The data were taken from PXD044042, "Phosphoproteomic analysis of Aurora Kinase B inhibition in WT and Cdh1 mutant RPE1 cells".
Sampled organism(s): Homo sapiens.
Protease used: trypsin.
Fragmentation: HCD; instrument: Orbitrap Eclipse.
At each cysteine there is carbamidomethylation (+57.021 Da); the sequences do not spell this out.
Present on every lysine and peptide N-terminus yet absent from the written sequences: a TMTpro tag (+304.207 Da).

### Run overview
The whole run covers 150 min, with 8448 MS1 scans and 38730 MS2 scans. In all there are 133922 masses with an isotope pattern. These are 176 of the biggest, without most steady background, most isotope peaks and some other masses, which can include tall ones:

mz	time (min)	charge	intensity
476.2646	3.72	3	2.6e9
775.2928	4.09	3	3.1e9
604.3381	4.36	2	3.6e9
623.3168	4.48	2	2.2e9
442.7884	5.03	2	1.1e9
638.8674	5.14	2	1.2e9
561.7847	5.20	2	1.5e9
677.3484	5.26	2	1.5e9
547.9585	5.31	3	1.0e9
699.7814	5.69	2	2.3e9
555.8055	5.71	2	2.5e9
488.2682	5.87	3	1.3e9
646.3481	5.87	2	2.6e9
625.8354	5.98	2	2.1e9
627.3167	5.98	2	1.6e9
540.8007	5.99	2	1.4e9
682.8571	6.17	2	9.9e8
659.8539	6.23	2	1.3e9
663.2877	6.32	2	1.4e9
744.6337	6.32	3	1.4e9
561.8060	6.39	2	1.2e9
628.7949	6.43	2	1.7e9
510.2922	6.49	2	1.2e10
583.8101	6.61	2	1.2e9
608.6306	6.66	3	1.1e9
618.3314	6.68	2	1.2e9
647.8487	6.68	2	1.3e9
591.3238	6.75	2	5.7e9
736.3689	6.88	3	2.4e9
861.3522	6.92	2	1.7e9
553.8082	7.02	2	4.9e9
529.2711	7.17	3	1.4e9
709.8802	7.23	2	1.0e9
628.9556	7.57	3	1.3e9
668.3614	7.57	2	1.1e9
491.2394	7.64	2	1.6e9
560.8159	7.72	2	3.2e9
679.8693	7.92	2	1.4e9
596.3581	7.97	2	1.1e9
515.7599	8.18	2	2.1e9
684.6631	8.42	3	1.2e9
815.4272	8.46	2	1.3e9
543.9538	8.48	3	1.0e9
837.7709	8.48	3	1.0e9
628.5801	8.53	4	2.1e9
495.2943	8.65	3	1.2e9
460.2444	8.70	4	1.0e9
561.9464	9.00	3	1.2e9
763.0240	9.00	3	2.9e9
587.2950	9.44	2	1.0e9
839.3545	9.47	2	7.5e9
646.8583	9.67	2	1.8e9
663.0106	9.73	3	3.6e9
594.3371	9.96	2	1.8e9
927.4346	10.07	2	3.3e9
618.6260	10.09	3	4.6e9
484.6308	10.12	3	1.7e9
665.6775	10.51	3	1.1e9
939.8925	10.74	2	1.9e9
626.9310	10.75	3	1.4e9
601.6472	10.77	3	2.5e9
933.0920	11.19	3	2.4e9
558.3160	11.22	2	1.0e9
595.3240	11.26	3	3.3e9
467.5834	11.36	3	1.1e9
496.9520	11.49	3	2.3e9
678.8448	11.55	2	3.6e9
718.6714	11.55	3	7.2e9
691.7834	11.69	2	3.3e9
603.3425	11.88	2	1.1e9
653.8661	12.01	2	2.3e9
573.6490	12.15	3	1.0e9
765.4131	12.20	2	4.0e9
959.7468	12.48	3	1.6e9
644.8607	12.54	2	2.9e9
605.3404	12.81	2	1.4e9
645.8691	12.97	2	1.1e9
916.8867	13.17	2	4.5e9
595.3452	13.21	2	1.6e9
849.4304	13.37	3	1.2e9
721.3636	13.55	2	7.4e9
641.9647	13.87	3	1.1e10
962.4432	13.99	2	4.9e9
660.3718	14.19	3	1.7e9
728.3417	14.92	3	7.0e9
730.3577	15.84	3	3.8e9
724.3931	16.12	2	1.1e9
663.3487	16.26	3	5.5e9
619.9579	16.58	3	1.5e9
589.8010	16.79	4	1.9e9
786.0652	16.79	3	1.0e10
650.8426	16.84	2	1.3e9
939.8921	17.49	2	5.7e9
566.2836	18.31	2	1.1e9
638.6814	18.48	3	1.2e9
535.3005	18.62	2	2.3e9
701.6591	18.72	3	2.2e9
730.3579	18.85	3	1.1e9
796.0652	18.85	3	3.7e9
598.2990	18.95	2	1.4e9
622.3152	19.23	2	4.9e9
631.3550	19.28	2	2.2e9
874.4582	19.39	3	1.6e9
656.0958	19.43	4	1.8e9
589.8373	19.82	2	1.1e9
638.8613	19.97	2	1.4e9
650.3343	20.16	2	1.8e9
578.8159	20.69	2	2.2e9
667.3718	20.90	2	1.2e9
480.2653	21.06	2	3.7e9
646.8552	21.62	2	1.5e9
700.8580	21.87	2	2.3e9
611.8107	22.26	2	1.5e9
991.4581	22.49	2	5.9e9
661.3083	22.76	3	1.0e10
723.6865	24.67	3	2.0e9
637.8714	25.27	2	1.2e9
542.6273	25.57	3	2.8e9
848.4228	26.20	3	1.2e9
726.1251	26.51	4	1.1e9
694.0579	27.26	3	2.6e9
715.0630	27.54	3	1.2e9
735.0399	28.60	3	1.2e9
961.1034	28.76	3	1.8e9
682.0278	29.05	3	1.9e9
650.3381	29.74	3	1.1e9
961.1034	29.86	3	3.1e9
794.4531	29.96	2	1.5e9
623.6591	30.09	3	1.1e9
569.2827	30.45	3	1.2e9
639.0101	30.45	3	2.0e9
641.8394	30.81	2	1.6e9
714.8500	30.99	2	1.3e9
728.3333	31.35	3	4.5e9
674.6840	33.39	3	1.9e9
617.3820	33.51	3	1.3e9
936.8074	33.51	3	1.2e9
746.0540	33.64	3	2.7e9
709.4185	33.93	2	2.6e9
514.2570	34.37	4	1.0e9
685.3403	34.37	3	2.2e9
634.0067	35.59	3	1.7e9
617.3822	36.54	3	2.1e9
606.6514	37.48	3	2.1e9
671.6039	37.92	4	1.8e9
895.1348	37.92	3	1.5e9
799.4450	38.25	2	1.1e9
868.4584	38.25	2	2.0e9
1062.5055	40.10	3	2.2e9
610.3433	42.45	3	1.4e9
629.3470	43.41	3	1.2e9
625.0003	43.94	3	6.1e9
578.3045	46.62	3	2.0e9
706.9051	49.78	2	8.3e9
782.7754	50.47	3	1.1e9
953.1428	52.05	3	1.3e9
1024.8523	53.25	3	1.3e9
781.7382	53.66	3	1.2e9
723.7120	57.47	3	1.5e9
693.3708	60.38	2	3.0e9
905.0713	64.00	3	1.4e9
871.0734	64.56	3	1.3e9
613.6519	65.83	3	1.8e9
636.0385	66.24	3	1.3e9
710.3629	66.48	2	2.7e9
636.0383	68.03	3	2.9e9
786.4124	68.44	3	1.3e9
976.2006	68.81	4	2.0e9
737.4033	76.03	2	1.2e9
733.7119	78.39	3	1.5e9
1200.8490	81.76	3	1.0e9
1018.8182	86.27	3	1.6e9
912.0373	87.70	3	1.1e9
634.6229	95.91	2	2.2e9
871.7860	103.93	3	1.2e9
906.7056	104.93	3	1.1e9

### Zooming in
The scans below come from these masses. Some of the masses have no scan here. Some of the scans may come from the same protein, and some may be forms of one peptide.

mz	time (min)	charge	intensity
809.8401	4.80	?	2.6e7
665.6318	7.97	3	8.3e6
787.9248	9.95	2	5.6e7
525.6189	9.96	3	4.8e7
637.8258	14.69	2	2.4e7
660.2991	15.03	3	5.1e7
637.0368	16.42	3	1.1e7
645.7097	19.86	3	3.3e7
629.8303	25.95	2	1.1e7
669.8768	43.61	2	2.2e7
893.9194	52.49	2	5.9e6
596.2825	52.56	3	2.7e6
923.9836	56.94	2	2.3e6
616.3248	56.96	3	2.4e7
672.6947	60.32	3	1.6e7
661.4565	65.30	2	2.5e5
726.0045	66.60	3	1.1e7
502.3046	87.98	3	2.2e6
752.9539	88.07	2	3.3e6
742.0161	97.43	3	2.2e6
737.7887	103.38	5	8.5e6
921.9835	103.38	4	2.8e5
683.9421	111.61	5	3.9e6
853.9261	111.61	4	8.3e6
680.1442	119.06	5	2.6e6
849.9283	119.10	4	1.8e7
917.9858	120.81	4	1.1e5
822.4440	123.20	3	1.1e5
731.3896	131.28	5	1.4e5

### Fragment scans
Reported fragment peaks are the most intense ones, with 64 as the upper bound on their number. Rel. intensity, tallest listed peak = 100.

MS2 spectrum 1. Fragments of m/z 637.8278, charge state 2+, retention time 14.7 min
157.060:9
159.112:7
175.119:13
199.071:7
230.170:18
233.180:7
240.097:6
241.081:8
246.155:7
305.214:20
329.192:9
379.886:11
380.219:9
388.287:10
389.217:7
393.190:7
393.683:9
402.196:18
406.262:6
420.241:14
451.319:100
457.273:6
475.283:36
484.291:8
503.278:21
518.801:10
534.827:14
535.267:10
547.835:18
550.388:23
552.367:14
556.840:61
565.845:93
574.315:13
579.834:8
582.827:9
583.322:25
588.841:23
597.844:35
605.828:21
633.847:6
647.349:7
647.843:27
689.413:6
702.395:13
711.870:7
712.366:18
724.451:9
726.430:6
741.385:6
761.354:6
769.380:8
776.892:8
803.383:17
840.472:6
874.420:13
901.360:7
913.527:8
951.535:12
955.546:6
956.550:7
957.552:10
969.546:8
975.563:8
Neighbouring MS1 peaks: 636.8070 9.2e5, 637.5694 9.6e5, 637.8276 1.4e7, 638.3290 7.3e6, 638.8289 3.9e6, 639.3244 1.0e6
Match: TS[Phospho]PVIM[Oxidation]AR
Estimated confidence: probable
Other contenders: none
Source protein: Rho guanine nucleotide exchange factor 11 (ARHGEF11, O15085)
Fragment ions: 175.119 = y1; 246.155 = y2; 305.214 = whole tag; 329.192 = y3-CH4SO; 393.190 = y3; 406.262 = b1; 475.283 = b2-H3PO4; 588.841 = p-H3PO4^2; 605.828 = p-CH4SO^2; 702.395 = y6; 741.385 = a4; 769.380 = b4

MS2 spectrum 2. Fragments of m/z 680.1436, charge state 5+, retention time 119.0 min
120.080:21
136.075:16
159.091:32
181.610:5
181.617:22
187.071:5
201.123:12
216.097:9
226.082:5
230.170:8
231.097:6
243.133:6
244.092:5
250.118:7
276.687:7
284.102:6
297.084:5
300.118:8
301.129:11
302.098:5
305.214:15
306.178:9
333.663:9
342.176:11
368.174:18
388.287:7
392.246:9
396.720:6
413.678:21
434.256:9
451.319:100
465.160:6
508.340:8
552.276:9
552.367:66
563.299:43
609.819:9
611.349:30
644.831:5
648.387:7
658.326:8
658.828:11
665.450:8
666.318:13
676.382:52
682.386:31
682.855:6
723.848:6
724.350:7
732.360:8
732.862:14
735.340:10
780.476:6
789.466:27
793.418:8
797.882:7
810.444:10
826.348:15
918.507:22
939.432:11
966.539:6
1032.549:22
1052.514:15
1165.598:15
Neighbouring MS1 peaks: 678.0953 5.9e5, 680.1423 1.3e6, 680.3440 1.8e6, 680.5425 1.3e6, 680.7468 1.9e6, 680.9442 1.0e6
Match: EEILENWNMFVGSQATNYGEDLTK
Estimated confidence: probable
Other contenders: none
Source protein: Reticulocalbin-1 (RCN1, Q15293)
Fragment ions: 120.080 = immonium F; 136.075 = immonium Y; 159.091 = immonium W; 187.071 = internal-GE; 216.097 = internal-SQ; 226.082 = internal-EN-H2O; 243.133 = internal-EI; 244.092 = internal-EN; 276.687 = y2^2; 301.129 = internal-NW; 302.098 = internal-GED; 305.214 = whole tag; 434.256 = b1; 451.319 = y1; 465.160 = internal-YGED; 552.367 = y2; 563.299 = b2; 648.387 = a3; 665.450 = y3; 676.382 = b3; 780.476 = y4; 789.466 = b4; 918.507 = b5; 966.539 = y6; 1032.549 = b6

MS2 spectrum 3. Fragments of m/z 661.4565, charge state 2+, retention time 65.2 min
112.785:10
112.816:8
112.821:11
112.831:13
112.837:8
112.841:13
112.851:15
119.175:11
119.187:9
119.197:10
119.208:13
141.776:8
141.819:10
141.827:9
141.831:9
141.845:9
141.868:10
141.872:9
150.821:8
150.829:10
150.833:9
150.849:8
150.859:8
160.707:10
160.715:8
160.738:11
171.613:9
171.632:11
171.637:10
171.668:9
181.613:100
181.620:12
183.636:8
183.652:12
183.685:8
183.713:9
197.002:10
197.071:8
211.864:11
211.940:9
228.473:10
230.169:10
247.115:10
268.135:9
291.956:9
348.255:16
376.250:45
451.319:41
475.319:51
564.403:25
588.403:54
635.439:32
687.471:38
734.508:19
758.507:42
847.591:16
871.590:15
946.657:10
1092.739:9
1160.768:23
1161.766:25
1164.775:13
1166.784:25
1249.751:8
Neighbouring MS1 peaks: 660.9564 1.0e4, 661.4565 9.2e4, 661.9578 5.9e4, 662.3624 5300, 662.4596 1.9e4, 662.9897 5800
Match: AVLVALK
Estimated confidence: confident
Other contenders: none
Source protein: Proteasome subunit alpha type-1 (PSMA1, P25786) (or a close relative)
Fragment ions: 348.255 = a1; 376.250 = b1; 451.319 = y1; 475.319 = b2; 564.403 = y2; 588.403 = b3; 635.439 = y3; 687.471 = b4; 734.508 = y4; 758.507 = b5; 847.591 = y5; 871.590 = b6; 946.657 = y6

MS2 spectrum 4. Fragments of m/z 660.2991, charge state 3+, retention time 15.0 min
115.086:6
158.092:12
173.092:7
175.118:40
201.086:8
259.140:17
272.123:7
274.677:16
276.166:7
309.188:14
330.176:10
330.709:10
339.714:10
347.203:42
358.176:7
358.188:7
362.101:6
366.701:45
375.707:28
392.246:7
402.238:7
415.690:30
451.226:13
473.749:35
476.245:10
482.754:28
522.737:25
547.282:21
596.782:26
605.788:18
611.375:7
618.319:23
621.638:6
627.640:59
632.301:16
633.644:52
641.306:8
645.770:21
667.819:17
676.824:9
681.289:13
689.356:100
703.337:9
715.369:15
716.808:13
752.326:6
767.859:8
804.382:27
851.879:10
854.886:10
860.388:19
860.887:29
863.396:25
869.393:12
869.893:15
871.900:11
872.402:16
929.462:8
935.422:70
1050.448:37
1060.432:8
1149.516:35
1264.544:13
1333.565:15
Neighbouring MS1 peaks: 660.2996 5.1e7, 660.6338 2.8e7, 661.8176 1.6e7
Match: SRS[Phospho]DVDMDAAAEATR
Estimated confidence: confident
Other contenders: none
Source protein: Rho guanine nucleotide exchange factor 11 (ARHGEF11, O15085)
Fragment ions: 158.092 = y1-NH3; 173.092 = internal-AT; 175.118 = y1; 201.086 = internal-AE; 259.140 = y2-NH3; 272.123 = internal-AAE; 274.677 = b2^2; 276.166 = y2; 309.188 = b3-H3PO4^2; 330.176 = y3-NH3; 347.203 = y3; 358.176 = b3^2; 362.101 = internal-DMD; 366.701 = b4-H3PO4^2; 392.246 = b1; 415.690 = b4^2; 473.749 = b6-H3PO4^2; 476.245 = y4; 522.737 = b6^2; 547.282 = y5; 596.782 = b8-H3PO4^2; 618.319 = y6; 627.640 = p-H3PO4^3; 632.301 = b9-H3PO4^2; 645.770 = b8^2; 667.819 = b10-H3PO4^2; 681.289 = b9^2; 689.356 = y7; 703.337 = b11-H3PO4^2; 716.808 = b10^2; 752.326 = b11^2; 767.859 = b12-H3PO4^2; 804.382 = y8; 935.422 = y9; 1050.448 = y10; 1149.516 = y11; 1264.544 = y12; 1333.565 = y13-H3PO4

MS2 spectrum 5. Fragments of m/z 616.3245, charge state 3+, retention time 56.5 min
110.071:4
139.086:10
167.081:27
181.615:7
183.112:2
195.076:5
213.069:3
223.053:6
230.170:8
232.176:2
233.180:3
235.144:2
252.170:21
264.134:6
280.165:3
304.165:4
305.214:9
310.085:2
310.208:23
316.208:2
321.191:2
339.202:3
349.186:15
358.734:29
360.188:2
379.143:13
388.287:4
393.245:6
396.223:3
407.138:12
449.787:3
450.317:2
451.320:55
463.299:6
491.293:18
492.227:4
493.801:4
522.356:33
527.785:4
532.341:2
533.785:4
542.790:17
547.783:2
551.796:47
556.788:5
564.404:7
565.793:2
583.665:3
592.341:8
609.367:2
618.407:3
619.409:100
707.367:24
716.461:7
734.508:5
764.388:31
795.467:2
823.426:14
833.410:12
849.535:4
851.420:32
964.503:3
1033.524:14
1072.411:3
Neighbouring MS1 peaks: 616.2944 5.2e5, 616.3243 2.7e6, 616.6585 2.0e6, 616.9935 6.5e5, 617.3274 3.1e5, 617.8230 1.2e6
Match: WTDGSLS[Phospho]PPAK
Estimated confidence: confident
Other contenders: none
Source protein: Rho guanine nucleotide exchange factor 11 (ARHGEF11, O15085)
Fragment ions: 305.214 = whole tag; 310.208 = y3^2; 358.734 = y4^2; 393.245 = y5-H3PO4^2; 449.787 = y6-H3PO4^2; 451.320 = y1; 463.299 = a1; 491.293 = b1; 522.356 = y2; 583.665 = p-H3PO4^3; 592.341 = b2; 619.409 = y3; 707.367 = b3; 716.461 = y4; 764.388 = b4; 823.426 = a5; 833.410 = b5-H2O; 851.420 = b5; 964.503 = b6; 1033.524 = b7-H3PO4

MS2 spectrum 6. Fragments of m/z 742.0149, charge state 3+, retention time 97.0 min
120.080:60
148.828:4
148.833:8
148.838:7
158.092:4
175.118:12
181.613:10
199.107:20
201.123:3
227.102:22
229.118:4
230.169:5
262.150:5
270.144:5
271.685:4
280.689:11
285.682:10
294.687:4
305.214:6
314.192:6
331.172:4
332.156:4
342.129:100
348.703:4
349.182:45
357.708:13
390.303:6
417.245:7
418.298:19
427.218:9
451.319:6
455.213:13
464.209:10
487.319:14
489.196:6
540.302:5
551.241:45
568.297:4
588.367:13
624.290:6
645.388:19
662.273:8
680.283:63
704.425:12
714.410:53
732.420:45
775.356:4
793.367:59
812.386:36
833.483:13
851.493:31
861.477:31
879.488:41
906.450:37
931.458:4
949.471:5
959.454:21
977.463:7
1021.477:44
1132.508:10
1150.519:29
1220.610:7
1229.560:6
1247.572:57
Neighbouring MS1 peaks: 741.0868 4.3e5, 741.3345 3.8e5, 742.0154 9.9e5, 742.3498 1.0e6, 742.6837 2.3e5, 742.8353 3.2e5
Match: LS[Phospho]TGSFPEDLLESDSSR
Estimated confidence: probable
Other contenders: LST[Phospho]GSFPEDLLESDSSR (unlikely)
The doubt is over which residue is modified.
Source protein: Rho guanine nucleotide exchange factor 11 (ARHGEF11, O15085)
Fragment ions (first sequence): 120.080 = immonium F; 158.092 = y1-NH3; 175.118 = y1; 199.107 = internal-PE-CO; 201.123 = internal-DL-CO; 227.102 = internal-PE; 229.118 = internal-DL; 262.150 = y2; 305.214 = whole tag; 331.172 = y3-H2O; 332.156 = y3-NH3; 342.129 = internal-PED; 349.182 = y3; 390.303 = a1; 418.298 = b1; 455.213 = internal-PEDL; 464.209 = y4; 487.319 = b2-H3PO4; 489.196 = internal-FPED; 551.241 = y5; 568.297 = internal-PEDLL; 588.367 = b3-H3PO4; 624.290 = y11^2; 645.388 = b4-H3PO4; 662.273 = y6-H2O; 680.283 = y6; 732.420 = b5-H3PO4; 775.356 = y7-H2O; 793.367 = y7; 812.386 = b5-H2O; 879.488 = b6-H3PO4; 906.450 = y8; 949.471 = a6; 959.454 = b6-H2O; 977.463 = b6; 1021.477 = y9; 1132.508 = y10-H2O; 1150.519 = y10; 1220.610 = b9-H3PO4; 1229.560 = y11-H2O; 1247.572 = y11

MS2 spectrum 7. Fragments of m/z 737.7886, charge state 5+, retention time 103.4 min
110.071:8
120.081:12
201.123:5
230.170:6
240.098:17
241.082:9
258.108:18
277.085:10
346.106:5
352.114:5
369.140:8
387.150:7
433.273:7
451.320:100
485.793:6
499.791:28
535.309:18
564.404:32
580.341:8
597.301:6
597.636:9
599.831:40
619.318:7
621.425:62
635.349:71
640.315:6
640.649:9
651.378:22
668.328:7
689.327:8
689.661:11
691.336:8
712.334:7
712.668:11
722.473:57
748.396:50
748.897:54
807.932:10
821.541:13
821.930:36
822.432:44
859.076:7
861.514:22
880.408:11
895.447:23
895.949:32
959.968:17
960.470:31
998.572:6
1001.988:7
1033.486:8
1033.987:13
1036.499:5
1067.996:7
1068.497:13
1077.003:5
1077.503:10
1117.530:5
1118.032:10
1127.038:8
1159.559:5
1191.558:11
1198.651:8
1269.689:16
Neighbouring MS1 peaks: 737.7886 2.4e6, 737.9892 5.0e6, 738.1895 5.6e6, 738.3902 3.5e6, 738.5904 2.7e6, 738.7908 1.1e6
Match: QFAPIHAEAPEFM[Oxidation]EM[Oxidation]SVEQEILVTGIK
Estimated confidence: confident
Other contenders: none
Source protein: ATP synthase F(1) complex subunit beta, mitochondrial (ATP5F1B, P06576)
Fragment ions: 110.071 = immonium H; 120.081 = immonium F; 201.123 = internal-VT; 240.098 = internal-EQ-H2O; 258.108 = internal-EQ; 277.085 = internal-M[Oxidation]E; 369.140 = internal-EQE-H2O; 387.150 = internal-EQE; 433.273 = b1; 451.320 = y1; 499.791 = b6^2; 535.309 = b7^2; 564.404 = y2; 580.341 = b2; 599.831 = b8^2; 619.318 = internal-PIHAEA; 621.425 = y3; 635.349 = b9^2; 651.378 = b3; 722.473 = y4; 748.396 = b11^2; 748.897 = b11^2 isotope; 821.541 = y5; 821.930 = b12^2; 822.432 = b12^2 isotope; 861.514 = b5; 895.447 = b13^2; 895.949 = b13^2 isotope; 959.968 = b14^2; 960.470 = b14^2 isotope; 998.572 = b6; 1033.486 = b15^2; 1033.987 = b15^2 isotope; 1067.996 = b16-H2O^2; 1068.497 = b16-NH3^2; 1077.003 = b16^2; 1077.503 = b16^2 isotope; 1117.530 = b17-H2O^2; 1118.032 = b17-NH3^2; 1198.651 = b8; 1269.689 = b9

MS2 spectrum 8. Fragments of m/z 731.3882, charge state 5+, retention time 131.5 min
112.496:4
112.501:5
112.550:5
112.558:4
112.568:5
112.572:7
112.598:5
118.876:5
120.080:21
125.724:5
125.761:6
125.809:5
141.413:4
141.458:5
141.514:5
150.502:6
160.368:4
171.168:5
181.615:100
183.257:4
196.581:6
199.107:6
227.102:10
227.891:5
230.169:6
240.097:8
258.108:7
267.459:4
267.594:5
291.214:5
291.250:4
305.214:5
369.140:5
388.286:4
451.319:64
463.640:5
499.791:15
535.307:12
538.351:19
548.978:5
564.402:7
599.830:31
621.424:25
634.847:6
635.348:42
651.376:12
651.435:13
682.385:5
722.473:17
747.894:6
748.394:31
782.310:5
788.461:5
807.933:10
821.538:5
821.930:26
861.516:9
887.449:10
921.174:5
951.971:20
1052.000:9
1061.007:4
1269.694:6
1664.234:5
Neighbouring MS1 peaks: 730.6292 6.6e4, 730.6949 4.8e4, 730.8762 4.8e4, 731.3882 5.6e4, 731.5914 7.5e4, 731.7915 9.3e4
Compared with scan 7, this peptide measures about 32.00 Da lighter. The peaks in common include that scan's b9^2, b11^2, b12^2, y1, y2, y3, y4 and y5. Shifted by that mass, divided by the ion's charge: scan 7's b16^2 to 1061.007.
Match: QFAPIHAEAPEFMEMSVEQEILVTGIK
Estimated confidence: confident
Other contenders: none
Source protein: ATP synthase F(1) complex subunit beta, mitochondrial (ATP5F1B, P06576)
Fragment ions: 120.080 = immonium F; 199.107 = internal-PE-CO; 227.102 = internal-PE; 240.097 = internal-EQ-H2O; 258.108 = internal-EQ; 305.214 = whole tag; 451.319 = y1; 499.791 = b6^2; 535.307 = b7^2; 564.402 = y2; 599.830 = b8^2; 621.424 = y3; 635.348 = b9^2; 651.376 = b3; 722.473 = y4; 748.394 = b11^2; 821.538 = y5; 821.930 = b12^2; 861.516 = b5; 887.449 = b13^2; 951.971 = b14^2; 1052.000 = b16-H2O^2; 1061.007 = b16^2; 1269.694 = b9

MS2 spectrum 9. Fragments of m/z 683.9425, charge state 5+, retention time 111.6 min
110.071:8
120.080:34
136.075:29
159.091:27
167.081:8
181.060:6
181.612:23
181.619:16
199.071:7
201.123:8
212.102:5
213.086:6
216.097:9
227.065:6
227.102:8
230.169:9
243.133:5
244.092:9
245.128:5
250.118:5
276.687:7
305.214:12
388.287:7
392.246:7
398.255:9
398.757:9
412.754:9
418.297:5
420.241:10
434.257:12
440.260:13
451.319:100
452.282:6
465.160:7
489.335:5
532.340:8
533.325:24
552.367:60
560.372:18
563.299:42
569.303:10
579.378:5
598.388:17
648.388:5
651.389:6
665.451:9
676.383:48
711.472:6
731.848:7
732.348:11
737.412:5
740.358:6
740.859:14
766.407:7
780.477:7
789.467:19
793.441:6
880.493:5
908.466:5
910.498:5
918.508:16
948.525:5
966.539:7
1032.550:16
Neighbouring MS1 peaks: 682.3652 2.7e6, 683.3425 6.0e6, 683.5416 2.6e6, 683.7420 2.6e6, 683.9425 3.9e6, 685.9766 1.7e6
Match: EEILENWNM[Oxidation]FVGSQATNYGEDLTK at M+3
Estimated confidence: possible
Other contenders: EEILENWNM[Oxidation]FVGSQATN[Deamidated]YGEDLTK at M+2 (unlikely); EEILENWN[Deamidated]M[Oxidation]FVGSQATNYGEDLTK at M+2 (unlikely); EEILENWNM[Oxidation]FVGSQ[Deamidated]ATNYGEDLTK at M+2 (unlikely)
A deamidated peptide is hard to tell from a heavier isotope of the unmodified one.
Source protein: Reticulocalbin-1 (RCN1, Q15293)
Fragment ions (first sequence): 120.080 = immonium F; 136.075 = immonium Y; 159.091 = immonium W; 216.097 = internal-SQ; 243.133 = internal-EI; 244.092 = internal-EN; 276.687 = y2^2; 305.214 = whole tag; 434.257 = b1; 451.319 = y1; 465.160 = internal-YGED; 552.367 = y2; 563.299 = b2; 648.388 = a3; 665.451 = y3; 676.383 = b3; 780.477 = y4; 789.467 = b4; 918.508 = b5; 948.525 = y6-H2O; 966.539 = y6; 1032.550 = b6

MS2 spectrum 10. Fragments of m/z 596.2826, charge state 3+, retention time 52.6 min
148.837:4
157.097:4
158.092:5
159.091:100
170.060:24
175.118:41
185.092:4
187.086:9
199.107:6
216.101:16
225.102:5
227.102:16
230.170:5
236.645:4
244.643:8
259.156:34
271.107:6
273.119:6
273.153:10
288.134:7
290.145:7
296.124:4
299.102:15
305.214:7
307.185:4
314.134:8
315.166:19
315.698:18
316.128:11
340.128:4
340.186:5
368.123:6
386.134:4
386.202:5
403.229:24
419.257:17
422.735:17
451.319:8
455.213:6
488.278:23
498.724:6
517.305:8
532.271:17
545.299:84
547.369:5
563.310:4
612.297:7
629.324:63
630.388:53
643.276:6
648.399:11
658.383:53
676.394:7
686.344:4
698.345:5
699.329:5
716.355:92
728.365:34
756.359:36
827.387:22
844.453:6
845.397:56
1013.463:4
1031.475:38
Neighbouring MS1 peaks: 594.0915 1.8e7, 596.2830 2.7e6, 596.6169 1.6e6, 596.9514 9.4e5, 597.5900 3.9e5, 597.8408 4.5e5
Match: NS[Phospho]GIWESPELDR
Estimated confidence: confident
Other contenders: none
Source protein: Rho guanine nucleotide exchange factor 11 (ARHGEF11, O15085)
Fragment ions: 157.097 = internal-SP-CO; 158.092 = y1-NH3; 159.091 = immonium W; 175.118 = y1; 185.092 = internal-SP; 199.107 = internal-PE-CO; 227.102 = internal-PE; 273.119 = y2-NH3; 288.134 = internal-WE-CO; 290.145 = y2; 296.124 = internal-ESP-H2O; 305.214 = whole tag; 314.134 = internal-ESP; 315.166 = y5^2; 316.128 = internal-WE; 340.186 = internal-PEL; 386.202 = y3-NH3; 403.229 = y3; 419.257 = b1; 455.213 = internal-PELD; 488.278 = b2-H3PO4; 532.271 = y4; 545.299 = b3-H3PO4; 612.297 = y5-NH3; 629.324 = y5; 643.276 = b3; 658.383 = b4-H3PO4; 698.345 = y6-H2O; 699.329 = y6-NH3; 716.355 = y6; 728.365 = a4; 756.359 = b4; 827.387 = y7-H2O; 845.397 = y7; 1013.463 = y8-H2O; 1031.475 = y8

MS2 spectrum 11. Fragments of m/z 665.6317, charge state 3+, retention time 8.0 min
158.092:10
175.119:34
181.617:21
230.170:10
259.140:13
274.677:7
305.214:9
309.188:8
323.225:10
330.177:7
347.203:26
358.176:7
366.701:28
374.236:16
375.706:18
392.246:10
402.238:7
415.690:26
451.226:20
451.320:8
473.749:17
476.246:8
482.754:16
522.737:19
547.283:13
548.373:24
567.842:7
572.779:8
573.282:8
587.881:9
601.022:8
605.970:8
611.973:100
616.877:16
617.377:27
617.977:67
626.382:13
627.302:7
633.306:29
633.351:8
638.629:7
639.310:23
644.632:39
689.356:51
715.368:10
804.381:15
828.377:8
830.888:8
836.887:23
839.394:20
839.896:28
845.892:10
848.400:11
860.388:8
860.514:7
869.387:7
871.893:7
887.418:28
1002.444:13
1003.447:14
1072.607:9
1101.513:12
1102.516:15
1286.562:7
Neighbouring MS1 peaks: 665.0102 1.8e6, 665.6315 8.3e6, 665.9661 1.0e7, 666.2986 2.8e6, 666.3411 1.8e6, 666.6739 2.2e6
Against scan 4, the neutral mass is about 16.00 Da heavier. The peaks in common include scan 4's b4^2, b6^2, y1, y3, y4, y5, y7 and y8.
Match: SRS[Phospho]DVDM[Oxidation]DAAAEATR
Estimated confidence: confident
Other contenders: none
Source protein: Rho guanine nucleotide exchange factor 11 (ARHGEF11, O15085)
Fragment ions: 158.092 = y1-NH3; 175.119 = y1; 259.140 = y2-NH3; 274.677 = b2^2; 305.214 = whole tag; 309.188 = b3-H3PO4^2; 330.177 = y3-NH3; 347.203 = y3; 358.176 = b3^2; 366.701 = b4-H3PO4^2; 392.246 = b1; 415.690 = b4^2; 473.749 = b6-H3PO4^2; 476.246 = y4; 522.737 = b6^2; 547.283 = y5; 689.356 = y7; 804.381 = y8; 887.418 = y9-CH4SO; 1002.444 = y10-CH4SO; 1003.447 = y10-CH4SO isotope; 1101.513 = y11-CH4SO; 1102.516 = y11-CH4SO isotope

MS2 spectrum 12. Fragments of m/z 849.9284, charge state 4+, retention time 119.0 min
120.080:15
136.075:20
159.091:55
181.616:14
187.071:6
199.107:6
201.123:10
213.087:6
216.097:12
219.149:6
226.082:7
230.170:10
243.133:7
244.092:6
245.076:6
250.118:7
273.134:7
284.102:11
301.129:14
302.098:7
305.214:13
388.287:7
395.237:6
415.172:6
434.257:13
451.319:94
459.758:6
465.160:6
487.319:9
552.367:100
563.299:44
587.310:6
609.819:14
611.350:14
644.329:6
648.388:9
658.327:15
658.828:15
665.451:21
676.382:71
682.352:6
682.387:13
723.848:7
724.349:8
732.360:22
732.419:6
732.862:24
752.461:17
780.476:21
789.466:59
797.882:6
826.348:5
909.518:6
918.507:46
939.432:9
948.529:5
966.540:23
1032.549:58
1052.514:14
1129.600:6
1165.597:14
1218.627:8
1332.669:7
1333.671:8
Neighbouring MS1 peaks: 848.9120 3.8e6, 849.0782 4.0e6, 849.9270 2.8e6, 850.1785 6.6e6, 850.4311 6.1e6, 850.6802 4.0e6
The same neutral mass as scan 2, at another charge and at about the same time. Shared peaks include scan 2's b4, b5, b6, y1, y2, y3, y4 and y6.
Match: EEILENWNMFVGSQATNYGEDLTK
Estimated confidence: confident
Other contenders: none
Source protein: Reticulocalbin-1 (RCN1, Q15293)
Fragment ions: 120.080 = immonium F; 136.075 = immonium Y; 159.091 = immonium W; 187.071 = internal-GE; 216.097 = internal-SQ; 226.082 = internal-EN-H2O; 243.133 = internal-EI; 244.092 = internal-EN; 245.076 = internal-ED; 273.134 = internal-NW-CO; 301.129 = internal-NW; 302.098 = internal-GED; 305.214 = whole tag; 415.172 = internal-NWN; 434.257 = b1; 451.319 = y1; 465.160 = internal-YGED; 552.367 = y2; 563.299 = b2; 648.388 = a3; 665.451 = y3; 676.382 = b3; 780.476 = y4; 789.466 = b4; 909.518 = y5; 918.507 = b5; 948.529 = y6-H2O; 966.540 = y6; 1032.549 = b6; 1129.600 = y7; 1218.627 = b7; 1332.669 = b8; 1333.671 = b8 isotope

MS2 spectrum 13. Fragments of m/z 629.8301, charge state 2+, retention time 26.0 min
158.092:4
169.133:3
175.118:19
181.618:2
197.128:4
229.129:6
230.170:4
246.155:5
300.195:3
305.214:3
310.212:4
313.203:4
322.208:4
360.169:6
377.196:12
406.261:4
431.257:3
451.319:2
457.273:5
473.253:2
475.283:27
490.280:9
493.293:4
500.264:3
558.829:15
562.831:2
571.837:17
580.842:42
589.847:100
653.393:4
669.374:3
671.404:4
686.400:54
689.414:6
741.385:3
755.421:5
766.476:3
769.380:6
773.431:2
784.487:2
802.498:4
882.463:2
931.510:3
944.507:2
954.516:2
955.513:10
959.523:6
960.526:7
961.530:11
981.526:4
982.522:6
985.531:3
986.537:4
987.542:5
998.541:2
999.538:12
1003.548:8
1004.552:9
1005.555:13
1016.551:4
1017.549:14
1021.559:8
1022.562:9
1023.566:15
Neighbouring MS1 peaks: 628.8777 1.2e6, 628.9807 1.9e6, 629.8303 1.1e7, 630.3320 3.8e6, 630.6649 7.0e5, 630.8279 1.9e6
Relative to scan 1, this peptide measures about 16.00 Da lighter. Shared peaks include scan 1's b1, b4, y1 and y2. Moved by the same mass: scan 1's y3 to 377.196, y6 to 686.400.
Match: TS[Phospho]PVIMAR
Estimated confidence: confident
Other contenders: none
Source protein: Rho guanine nucleotide exchange factor 11 (ARHGEF11, O15085)
Fragment ions: 158.092 = y1-NH3; 175.118 = y1; 229.129 = y2-NH3; 246.155 = y2; 305.214 = whole tag; 310.212 = internal-PVI; 360.169 = y3-NH3; 377.196 = y3; 406.261 = b1; 473.253 = y4-NH3; 475.283 = b2-H3PO4; 490.280 = y4; 580.842 = p-H3PO4^2; 669.374 = y6-NH3; 671.404 = b4-H3PO4; 686.400 = y6; 741.385 = a4; 755.421 = y7-H3PO4; 769.380 = b4; 784.487 = b5-H3PO4; 882.463 = b5

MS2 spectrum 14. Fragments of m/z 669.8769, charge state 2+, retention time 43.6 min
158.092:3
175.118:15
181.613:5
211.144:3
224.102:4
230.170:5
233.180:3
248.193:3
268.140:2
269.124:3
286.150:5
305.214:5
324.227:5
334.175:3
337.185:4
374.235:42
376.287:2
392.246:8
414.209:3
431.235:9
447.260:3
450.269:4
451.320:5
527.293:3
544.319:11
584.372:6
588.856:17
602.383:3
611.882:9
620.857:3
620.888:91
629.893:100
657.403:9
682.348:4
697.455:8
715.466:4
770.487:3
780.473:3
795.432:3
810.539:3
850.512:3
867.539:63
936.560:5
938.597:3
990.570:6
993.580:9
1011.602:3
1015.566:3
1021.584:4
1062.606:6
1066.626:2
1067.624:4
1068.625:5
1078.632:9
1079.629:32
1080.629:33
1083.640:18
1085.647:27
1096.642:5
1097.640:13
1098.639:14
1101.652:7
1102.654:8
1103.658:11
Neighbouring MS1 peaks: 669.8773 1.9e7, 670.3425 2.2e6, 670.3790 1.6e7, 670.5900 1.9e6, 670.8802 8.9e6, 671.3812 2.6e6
Match: S[Phospho]PLLLGAQR
Estimated confidence: confident
Other contenders: none
Source protein: Rho guanine nucleotide exchange factor 26 (ARHGEF26, Q96DR7)
Fragment ions: 158.092 = y1-NH3; 175.118 = y1; 286.150 = y2-NH3; 305.214 = whole tag; 324.227 = internal-PLL; 414.209 = y4-NH3; 431.235 = y4; 527.293 = y5-NH3; 544.319 = y5; 584.372 = b3-H3PO4; 620.888 = p-H3PO4^2; 657.403 = y6; 682.348 = b3; 697.455 = b4-H3PO4; 770.487 = y7; 795.432 = b4; 810.539 = b5-H3PO4; 850.512 = y8-NH3; 867.539 = y8; 938.597 = b7-H3PO4

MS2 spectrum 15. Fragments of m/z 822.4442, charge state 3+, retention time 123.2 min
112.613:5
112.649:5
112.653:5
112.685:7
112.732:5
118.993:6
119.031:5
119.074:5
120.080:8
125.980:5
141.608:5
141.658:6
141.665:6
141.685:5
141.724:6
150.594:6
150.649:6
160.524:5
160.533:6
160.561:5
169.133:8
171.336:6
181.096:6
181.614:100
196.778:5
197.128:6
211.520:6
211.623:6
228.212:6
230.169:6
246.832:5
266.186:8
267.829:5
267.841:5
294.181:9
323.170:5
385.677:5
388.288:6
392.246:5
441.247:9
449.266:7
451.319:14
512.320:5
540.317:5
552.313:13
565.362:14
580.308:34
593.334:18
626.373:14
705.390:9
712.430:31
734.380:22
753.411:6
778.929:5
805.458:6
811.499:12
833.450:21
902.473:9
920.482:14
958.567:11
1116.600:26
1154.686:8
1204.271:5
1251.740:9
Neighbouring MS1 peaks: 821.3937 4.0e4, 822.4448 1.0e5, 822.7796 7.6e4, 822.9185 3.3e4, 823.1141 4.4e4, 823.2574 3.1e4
Match: SGMPGVSLT[Phospho]PPVFVFNK
Estimated confidence: probable
Other contenders: none
Source protein: Transmembrane and coiled-coil domain protein 3 (TMCC3, Q9ULS5)
Fragment ions: 120.080 = immonium F; 169.133 = internal-PV-CO; 197.128 = internal-PV; 294.181 = internal-PPV; 392.246 = b1; 441.247 = internal-PPVF; 449.266 = b2; 451.319 = y1; 540.317 = internal-PPVFV; 552.313 = a3; 565.362 = y2; 580.308 = b3; 626.373 = y8^2; 712.430 = y3; 734.380 = b5; 805.458 = a6; 811.499 = y4; 833.450 = b6; 902.473 = b7-H2O; 920.482 = b7; 958.567 = y5; 1116.600 = b9-H3PO4; 1154.686 = y7; 1251.740 = y8

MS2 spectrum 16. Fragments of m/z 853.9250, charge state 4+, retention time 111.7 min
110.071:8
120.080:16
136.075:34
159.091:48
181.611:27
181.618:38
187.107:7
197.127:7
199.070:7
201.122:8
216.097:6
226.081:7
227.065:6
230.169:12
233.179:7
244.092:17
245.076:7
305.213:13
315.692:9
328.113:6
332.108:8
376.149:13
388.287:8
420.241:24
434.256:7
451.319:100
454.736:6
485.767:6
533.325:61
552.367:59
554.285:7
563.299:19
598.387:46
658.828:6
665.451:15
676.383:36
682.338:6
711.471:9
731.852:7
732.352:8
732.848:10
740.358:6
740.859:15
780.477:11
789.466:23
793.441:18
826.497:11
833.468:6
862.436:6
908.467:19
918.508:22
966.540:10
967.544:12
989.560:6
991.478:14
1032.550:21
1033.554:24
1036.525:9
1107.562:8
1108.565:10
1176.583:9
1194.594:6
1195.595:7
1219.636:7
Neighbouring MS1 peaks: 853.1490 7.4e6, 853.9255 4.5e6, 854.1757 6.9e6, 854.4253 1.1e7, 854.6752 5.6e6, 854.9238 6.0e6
Compared with scan 12, the neutral mass is about 15.99 Da heavier. The peaks in common include scan 12's b4, b5, b6, y1, y2, y3, y4 and y6.
Match: EEILENWNM[Oxidation]FVGSQATNYGEDLTK
Estimated confidence: probable
Other contenders: none
Source protein: Reticulocalbin-1 (RCN1, Q15293)
Fragment ions: 120.080 = immonium F; 136.075 = immonium Y; 159.091 = immonium W; 216.097 = internal-SQ; 226.081 = internal-EN-H2O; 227.065 = internal-ED-H2O; 244.092 = internal-EN; 245.076 = internal-ED; 305.213 = whole tag; 434.256 = b1; 451.319 = y1; 552.367 = y2; 563.299 = b2; 665.451 = y3; 676.383 = b3; 780.477 = y4; 789.466 = b4; 918.508 = b5; 966.540 = y6; 967.544 = y6 isotope; 1032.550 = b6; 1033.554 = b6 isotope

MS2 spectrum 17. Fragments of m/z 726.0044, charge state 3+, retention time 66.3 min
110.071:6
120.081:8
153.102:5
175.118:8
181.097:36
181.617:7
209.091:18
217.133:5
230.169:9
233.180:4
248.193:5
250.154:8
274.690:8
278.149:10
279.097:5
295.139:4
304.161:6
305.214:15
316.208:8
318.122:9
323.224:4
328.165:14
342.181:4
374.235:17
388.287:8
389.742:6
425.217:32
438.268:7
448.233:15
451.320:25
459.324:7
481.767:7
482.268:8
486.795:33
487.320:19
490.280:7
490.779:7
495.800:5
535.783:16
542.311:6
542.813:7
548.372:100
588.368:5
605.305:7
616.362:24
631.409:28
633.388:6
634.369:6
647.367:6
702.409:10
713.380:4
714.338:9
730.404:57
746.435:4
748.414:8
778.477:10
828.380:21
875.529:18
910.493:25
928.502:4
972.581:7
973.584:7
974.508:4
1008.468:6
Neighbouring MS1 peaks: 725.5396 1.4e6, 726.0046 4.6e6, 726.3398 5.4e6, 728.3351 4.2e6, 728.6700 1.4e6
Match: S[Phospho]LENPT[Phospho]PPFT[Phospho]PK
Estimated confidence: confident
Other contenders: none
Source protein: Rho guanine nucleotide exchange factor 11 (ARHGEF11, O15085)
Fragment ions: 120.081 = immonium F; 274.690 = y2^2; 305.214 = whole tag; 316.208 = y3-H3PO4^2; 342.181 = internal-PPF; 389.742 = y4-H3PO4^2; 438.268 = y5-H3PO4^2; 451.320 = y1; 486.795 = y6-H3PO4^2; 487.320 = b2-H3PO4; 535.783 = y6^2; 548.372 = y2; 616.362 = b3-H3PO4; 631.409 = y3-H3PO4; 714.338 = b3; 730.404 = b4-H3PO4; 778.477 = y4-H3PO4; 828.380 = b4; 875.529 = y5-H3PO4; 972.581 = y6-H3PO4; 973.584 = y6-H3PO4 isotope; 1008.468 = b6-H3PO4

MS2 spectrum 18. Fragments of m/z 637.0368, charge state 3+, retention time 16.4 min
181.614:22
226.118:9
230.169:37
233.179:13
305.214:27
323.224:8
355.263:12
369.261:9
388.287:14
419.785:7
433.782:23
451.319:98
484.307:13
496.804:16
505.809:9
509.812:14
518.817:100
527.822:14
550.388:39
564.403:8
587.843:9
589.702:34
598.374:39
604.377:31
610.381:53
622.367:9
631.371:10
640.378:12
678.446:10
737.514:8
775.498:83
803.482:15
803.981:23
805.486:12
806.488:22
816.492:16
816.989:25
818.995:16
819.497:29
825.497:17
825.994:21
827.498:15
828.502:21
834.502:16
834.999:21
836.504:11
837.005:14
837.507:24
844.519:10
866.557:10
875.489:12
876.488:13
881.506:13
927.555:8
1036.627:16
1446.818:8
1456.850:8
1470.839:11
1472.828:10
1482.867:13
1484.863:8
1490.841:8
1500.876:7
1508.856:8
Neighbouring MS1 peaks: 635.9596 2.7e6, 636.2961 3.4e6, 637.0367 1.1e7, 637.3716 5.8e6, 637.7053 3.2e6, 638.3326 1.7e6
Match: KETS[Phospho]PQVK
Estimated confidence: confident
Other contenders: none
Source protein: RNA exonuclease 4 (REXO4, Q9GZR2)
Fragment ions: 305.214 = whole tag; 369.261 = b1^2; 433.782 = b2^2; 451.319 = y1; 484.307 = b3^2; 518.817 = b4-H3PO4^2; 550.388 = y2; 604.377 = p-H3PO4^3; 678.446 = y3; 737.514 = b1; 775.498 = y4; 844.519 = y5-H3PO4; 866.557 = b2; 1036.627 = b4-H3PO4

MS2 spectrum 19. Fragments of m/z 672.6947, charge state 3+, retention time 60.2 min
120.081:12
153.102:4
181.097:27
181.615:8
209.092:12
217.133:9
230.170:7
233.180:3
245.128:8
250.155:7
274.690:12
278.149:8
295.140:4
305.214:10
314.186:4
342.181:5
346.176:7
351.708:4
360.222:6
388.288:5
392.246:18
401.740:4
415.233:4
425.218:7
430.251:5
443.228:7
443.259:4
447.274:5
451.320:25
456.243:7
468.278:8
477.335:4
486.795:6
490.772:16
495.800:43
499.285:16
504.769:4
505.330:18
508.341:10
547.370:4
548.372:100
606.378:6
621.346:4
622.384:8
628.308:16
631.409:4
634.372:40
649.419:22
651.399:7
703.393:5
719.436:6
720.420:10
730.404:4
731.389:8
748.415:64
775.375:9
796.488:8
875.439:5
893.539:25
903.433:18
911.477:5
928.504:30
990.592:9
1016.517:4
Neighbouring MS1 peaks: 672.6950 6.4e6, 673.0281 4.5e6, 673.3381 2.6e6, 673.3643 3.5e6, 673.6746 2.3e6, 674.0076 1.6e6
Against scan 17, this peptide measures about 159.93 Da lighter. The peaks in common include scan 17's y1, y2 and y2^2.
Match: SLENPT[Phospho]PPFTPK
Estimated confidence: confident
Other contenders: none
Source protein: Rho guanine nucleotide exchange factor 11 (ARHGEF11, O15085)
Fragment ions: 120.081 = immonium F; 217.133 = internal-PF-CO; 245.128 = internal-PF; 274.690 = y2^2; 305.214 = whole tag; 342.181 = internal-PPF; 346.176 = internal-PFT; 392.246 = b1; 443.228 = internal-PPFT; 447.274 = y5^2; 451.320 = y1; 477.335 = a2; 486.795 = y6-H2O^2; 495.800 = y6^2; 505.330 = b2; 548.372 = y2; 606.378 = a3; 631.409 = y3-H2O; 634.372 = b3; 649.419 = y3; 720.420 = a4; 730.404 = b4-H2O; 731.389 = b4-NH3; 748.415 = b4; 796.488 = y4; 893.539 = y5; 928.504 = b6-H3PO4; 990.592 = y6

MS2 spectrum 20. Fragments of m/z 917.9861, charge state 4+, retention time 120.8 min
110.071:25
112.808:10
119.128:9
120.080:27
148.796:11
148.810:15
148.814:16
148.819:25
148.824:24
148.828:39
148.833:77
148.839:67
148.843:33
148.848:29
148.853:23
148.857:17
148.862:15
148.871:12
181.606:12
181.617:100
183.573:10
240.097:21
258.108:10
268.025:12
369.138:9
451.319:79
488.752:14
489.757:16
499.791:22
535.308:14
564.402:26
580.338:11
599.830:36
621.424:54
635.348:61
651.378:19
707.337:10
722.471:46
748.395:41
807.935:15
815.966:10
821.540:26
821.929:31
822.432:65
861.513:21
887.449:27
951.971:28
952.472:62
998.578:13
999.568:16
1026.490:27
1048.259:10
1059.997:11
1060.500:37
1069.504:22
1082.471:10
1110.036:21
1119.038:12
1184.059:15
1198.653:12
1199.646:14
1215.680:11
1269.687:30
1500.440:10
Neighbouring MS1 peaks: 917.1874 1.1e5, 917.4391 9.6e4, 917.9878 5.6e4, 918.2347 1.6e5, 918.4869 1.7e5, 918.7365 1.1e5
Compared with scan 7, this peptide measures about 15.99 Da lighter. Recurring here: scan 7's b9^2, b11^2, b12^2, y1, y2, y3, y4 and y5. Shifted by that mass, divided by the ion's charge: scan 7's b13^2 to 887.449, b14^2 to 951.971.
Match: QFAPIHAEAPEFMEM[Oxidation]SVEQEILVTGIK
Estimated confidence: confident
Other contenders: none
Source protein: ATP synthase F(1) complex subunit beta, mitochondrial (ATP5F1B, P06576)
Fragment ions: 110.071 = immonium H; 120.080 = immonium F; 240.097 = internal-EQ-H2O; 258.108 = internal-EQ; 451.319 = y1; 499.791 = b6^2; 535.308 = b7^2; 564.402 = y2; 580.338 = b2; 599.830 = b8^2; 621.424 = y3; 635.348 = b9^2; 651.378 = b3; 722.471 = y4; 748.395 = b11^2; 821.540 = y5; 821.929 = b12^2; 861.513 = b5; 887.449 = b13^2; 951.971 = b14^2; 952.472 = b14^2 isotope; 998.578 = b6; 1059.997 = b16-H2O^2; 1060.500 = b16-NH3^2; 1198.653 = b8; 1199.646 = b8 isotope; 1269.687 = b9

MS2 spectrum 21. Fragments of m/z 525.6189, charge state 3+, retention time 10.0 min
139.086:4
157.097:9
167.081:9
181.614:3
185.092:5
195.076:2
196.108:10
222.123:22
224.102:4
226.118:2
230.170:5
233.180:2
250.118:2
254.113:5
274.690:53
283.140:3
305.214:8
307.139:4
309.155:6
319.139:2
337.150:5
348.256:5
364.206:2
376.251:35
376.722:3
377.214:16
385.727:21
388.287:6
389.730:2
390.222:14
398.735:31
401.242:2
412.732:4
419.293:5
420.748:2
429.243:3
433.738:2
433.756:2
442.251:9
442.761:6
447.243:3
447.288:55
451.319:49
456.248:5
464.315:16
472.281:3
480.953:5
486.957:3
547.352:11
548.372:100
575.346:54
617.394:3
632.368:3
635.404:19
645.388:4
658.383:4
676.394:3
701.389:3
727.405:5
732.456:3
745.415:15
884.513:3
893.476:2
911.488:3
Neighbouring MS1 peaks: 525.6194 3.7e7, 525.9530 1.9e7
Match: AAQTS[Phospho]PSPK
Estimated confidence: confident
Other contenders: none
Source protein: ATP synthase F(1) complex subunit beta, mitochondrial (ATP5F1B, P06576)
Fragment ions: 157.097 = internal-PS-CO; 167.081 = internal-PS-H2O; 185.092 = internal-PS; 274.690 = y2^2; 305.214 = whole tag; 348.256 = a1; 376.251 = b1; 401.242 = y5-H3PO4^2; 419.293 = a2; 447.288 = b2; 451.319 = y1; 547.352 = a3; 548.372 = y2; 575.346 = b3; 617.394 = y3-H2O; 635.404 = y3; 658.383 = b4-H2O; 676.394 = b4; 732.456 = y4; 745.415 = b5-H3PO4

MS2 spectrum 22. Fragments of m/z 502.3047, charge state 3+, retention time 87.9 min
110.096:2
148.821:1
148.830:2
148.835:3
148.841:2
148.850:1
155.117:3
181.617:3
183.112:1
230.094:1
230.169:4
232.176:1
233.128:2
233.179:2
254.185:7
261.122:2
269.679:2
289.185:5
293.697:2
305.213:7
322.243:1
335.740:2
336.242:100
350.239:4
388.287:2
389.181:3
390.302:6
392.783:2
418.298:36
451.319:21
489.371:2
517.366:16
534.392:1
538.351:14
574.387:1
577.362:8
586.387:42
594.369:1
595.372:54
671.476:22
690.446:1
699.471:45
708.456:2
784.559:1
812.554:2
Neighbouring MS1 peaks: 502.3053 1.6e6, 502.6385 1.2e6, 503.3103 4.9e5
Match: LVS[Phospho]LIGSK
Estimated confidence: confident
Other contenders: none
Source protein: Proteasome subunit alpha type-1 (PSMA1, P25786)
Fragment ions: 269.679 = y2^2; 289.185 = y3-H2O^2; 305.213 = whole tag; 390.302 = a1; 418.298 = b1; 451.319 = y1; 489.371 = a2; 517.366 = b2; 538.351 = y2; 577.362 = y3-H2O; 586.387 = b3-H3PO4; 595.372 = y3; 690.446 = y4-H2O; 699.471 = b4-H3PO4; 708.456 = y4; 812.554 = b5-H3PO4

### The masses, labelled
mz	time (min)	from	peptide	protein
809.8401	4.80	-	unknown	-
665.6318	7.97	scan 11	SRS[Phospho]DVDM[Oxidation]DAAAEATR	ARHGEF11
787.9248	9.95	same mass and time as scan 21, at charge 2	AAQTS[Phospho]PSPK	ATP5F1B
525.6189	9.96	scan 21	AAQTS[Phospho]PSPK	ATP5F1B
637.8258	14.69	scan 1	TS[Phospho]PVIM[Oxidation]AR	ARHGEF11
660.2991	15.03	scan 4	SRS[Phospho]DVDMDAAAEATR	ARHGEF11
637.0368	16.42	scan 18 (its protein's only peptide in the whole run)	KETS[Phospho]PQVK	REXO4 (rests on one peptide)
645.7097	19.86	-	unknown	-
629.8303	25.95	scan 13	TS[Phospho]PVIMAR	ARHGEF11
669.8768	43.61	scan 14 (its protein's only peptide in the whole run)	S[Phospho]PLLLGAQR	ARHGEF26 (rests on one peptide)
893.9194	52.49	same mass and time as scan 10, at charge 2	NS[Phospho]GIWESPELDR	ARHGEF11
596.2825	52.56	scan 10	NS[Phospho]GIWESPELDR	ARHGEF11
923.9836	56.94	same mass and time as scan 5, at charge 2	WTDGSLS[Phospho]PPAK	ARHGEF11
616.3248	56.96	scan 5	WTDGSLS[Phospho]PPAK	ARHGEF11
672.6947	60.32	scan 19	SLENPT[Phospho]PPFTPK	ARHGEF11
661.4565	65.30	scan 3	AVLVALK	PSMA1 (or a close relative)
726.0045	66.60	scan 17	S[Phospho]LENPT[Phospho]PPFT[Phospho]PK	ARHGEF11
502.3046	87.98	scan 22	LVS[Phospho]LIGSK	PSMA1
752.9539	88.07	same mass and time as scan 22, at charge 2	LVS[Phospho]LIGSK	PSMA1
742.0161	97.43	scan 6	LS[Phospho]TGSFPEDLLESDSSR (site uncertain)	ARHGEF11
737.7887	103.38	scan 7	QFAPIHAEAPEFM[Oxidation]EM[Oxidation]SVEQEILVTGIK	ATP5F1B
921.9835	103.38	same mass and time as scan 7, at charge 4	QFAPIHAEAPEFM[Oxidation]EM[Oxidation]SVEQEILVTGIK	ATP5F1B
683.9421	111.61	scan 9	EEILENWNM[Oxidation]FVGSQATNYGEDLTK at M+3 (uncertain)	RCN1
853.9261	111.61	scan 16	EEILENWNM[Oxidation]FVGSQATNYGEDLTK	RCN1
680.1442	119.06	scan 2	EEILENWNMFVGSQATNYGEDLTK	RCN1
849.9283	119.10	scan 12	EEILENWNMFVGSQATNYGEDLTK	RCN1
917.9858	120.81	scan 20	QFAPIHAEAPEFMEM[Oxidation]SVEQEILVTGIK	ATP5F1B
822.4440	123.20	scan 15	SGMPGVSLT[Phospho]PPVFVFNK	TMCC3
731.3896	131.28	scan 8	QFAPIHAEAPEFMEMSVEQEILVTGIK	ATP5F1B

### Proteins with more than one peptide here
- Scans 1, 4, 5, 6, 10, 11, 13, 17 and 19: 6 peptides of Rho guanine nucleotide exchange factor 11 (ARHGEF11, O15085). These scans cover residues 254-261, 588-604, 633-647, 663-674, 1294-1305 and 1474-1484 of its 1522 residues.
- Scans 3 and 22: 2 peptides of Proteasome subunit alpha type-1 (PSMA1, P25786). These scans cover residues 44-50 and 108-115 of its 263 residues. 1 of the peptides could also come from a close relative.
- Scans 7, 8, 20 and 21: 2 peptides of ATP synthase F(1) complex subunit beta, mitochondrial (ATP5F1B, P06576). These scans cover residues 47-55 and 162-188 of its 529 residues.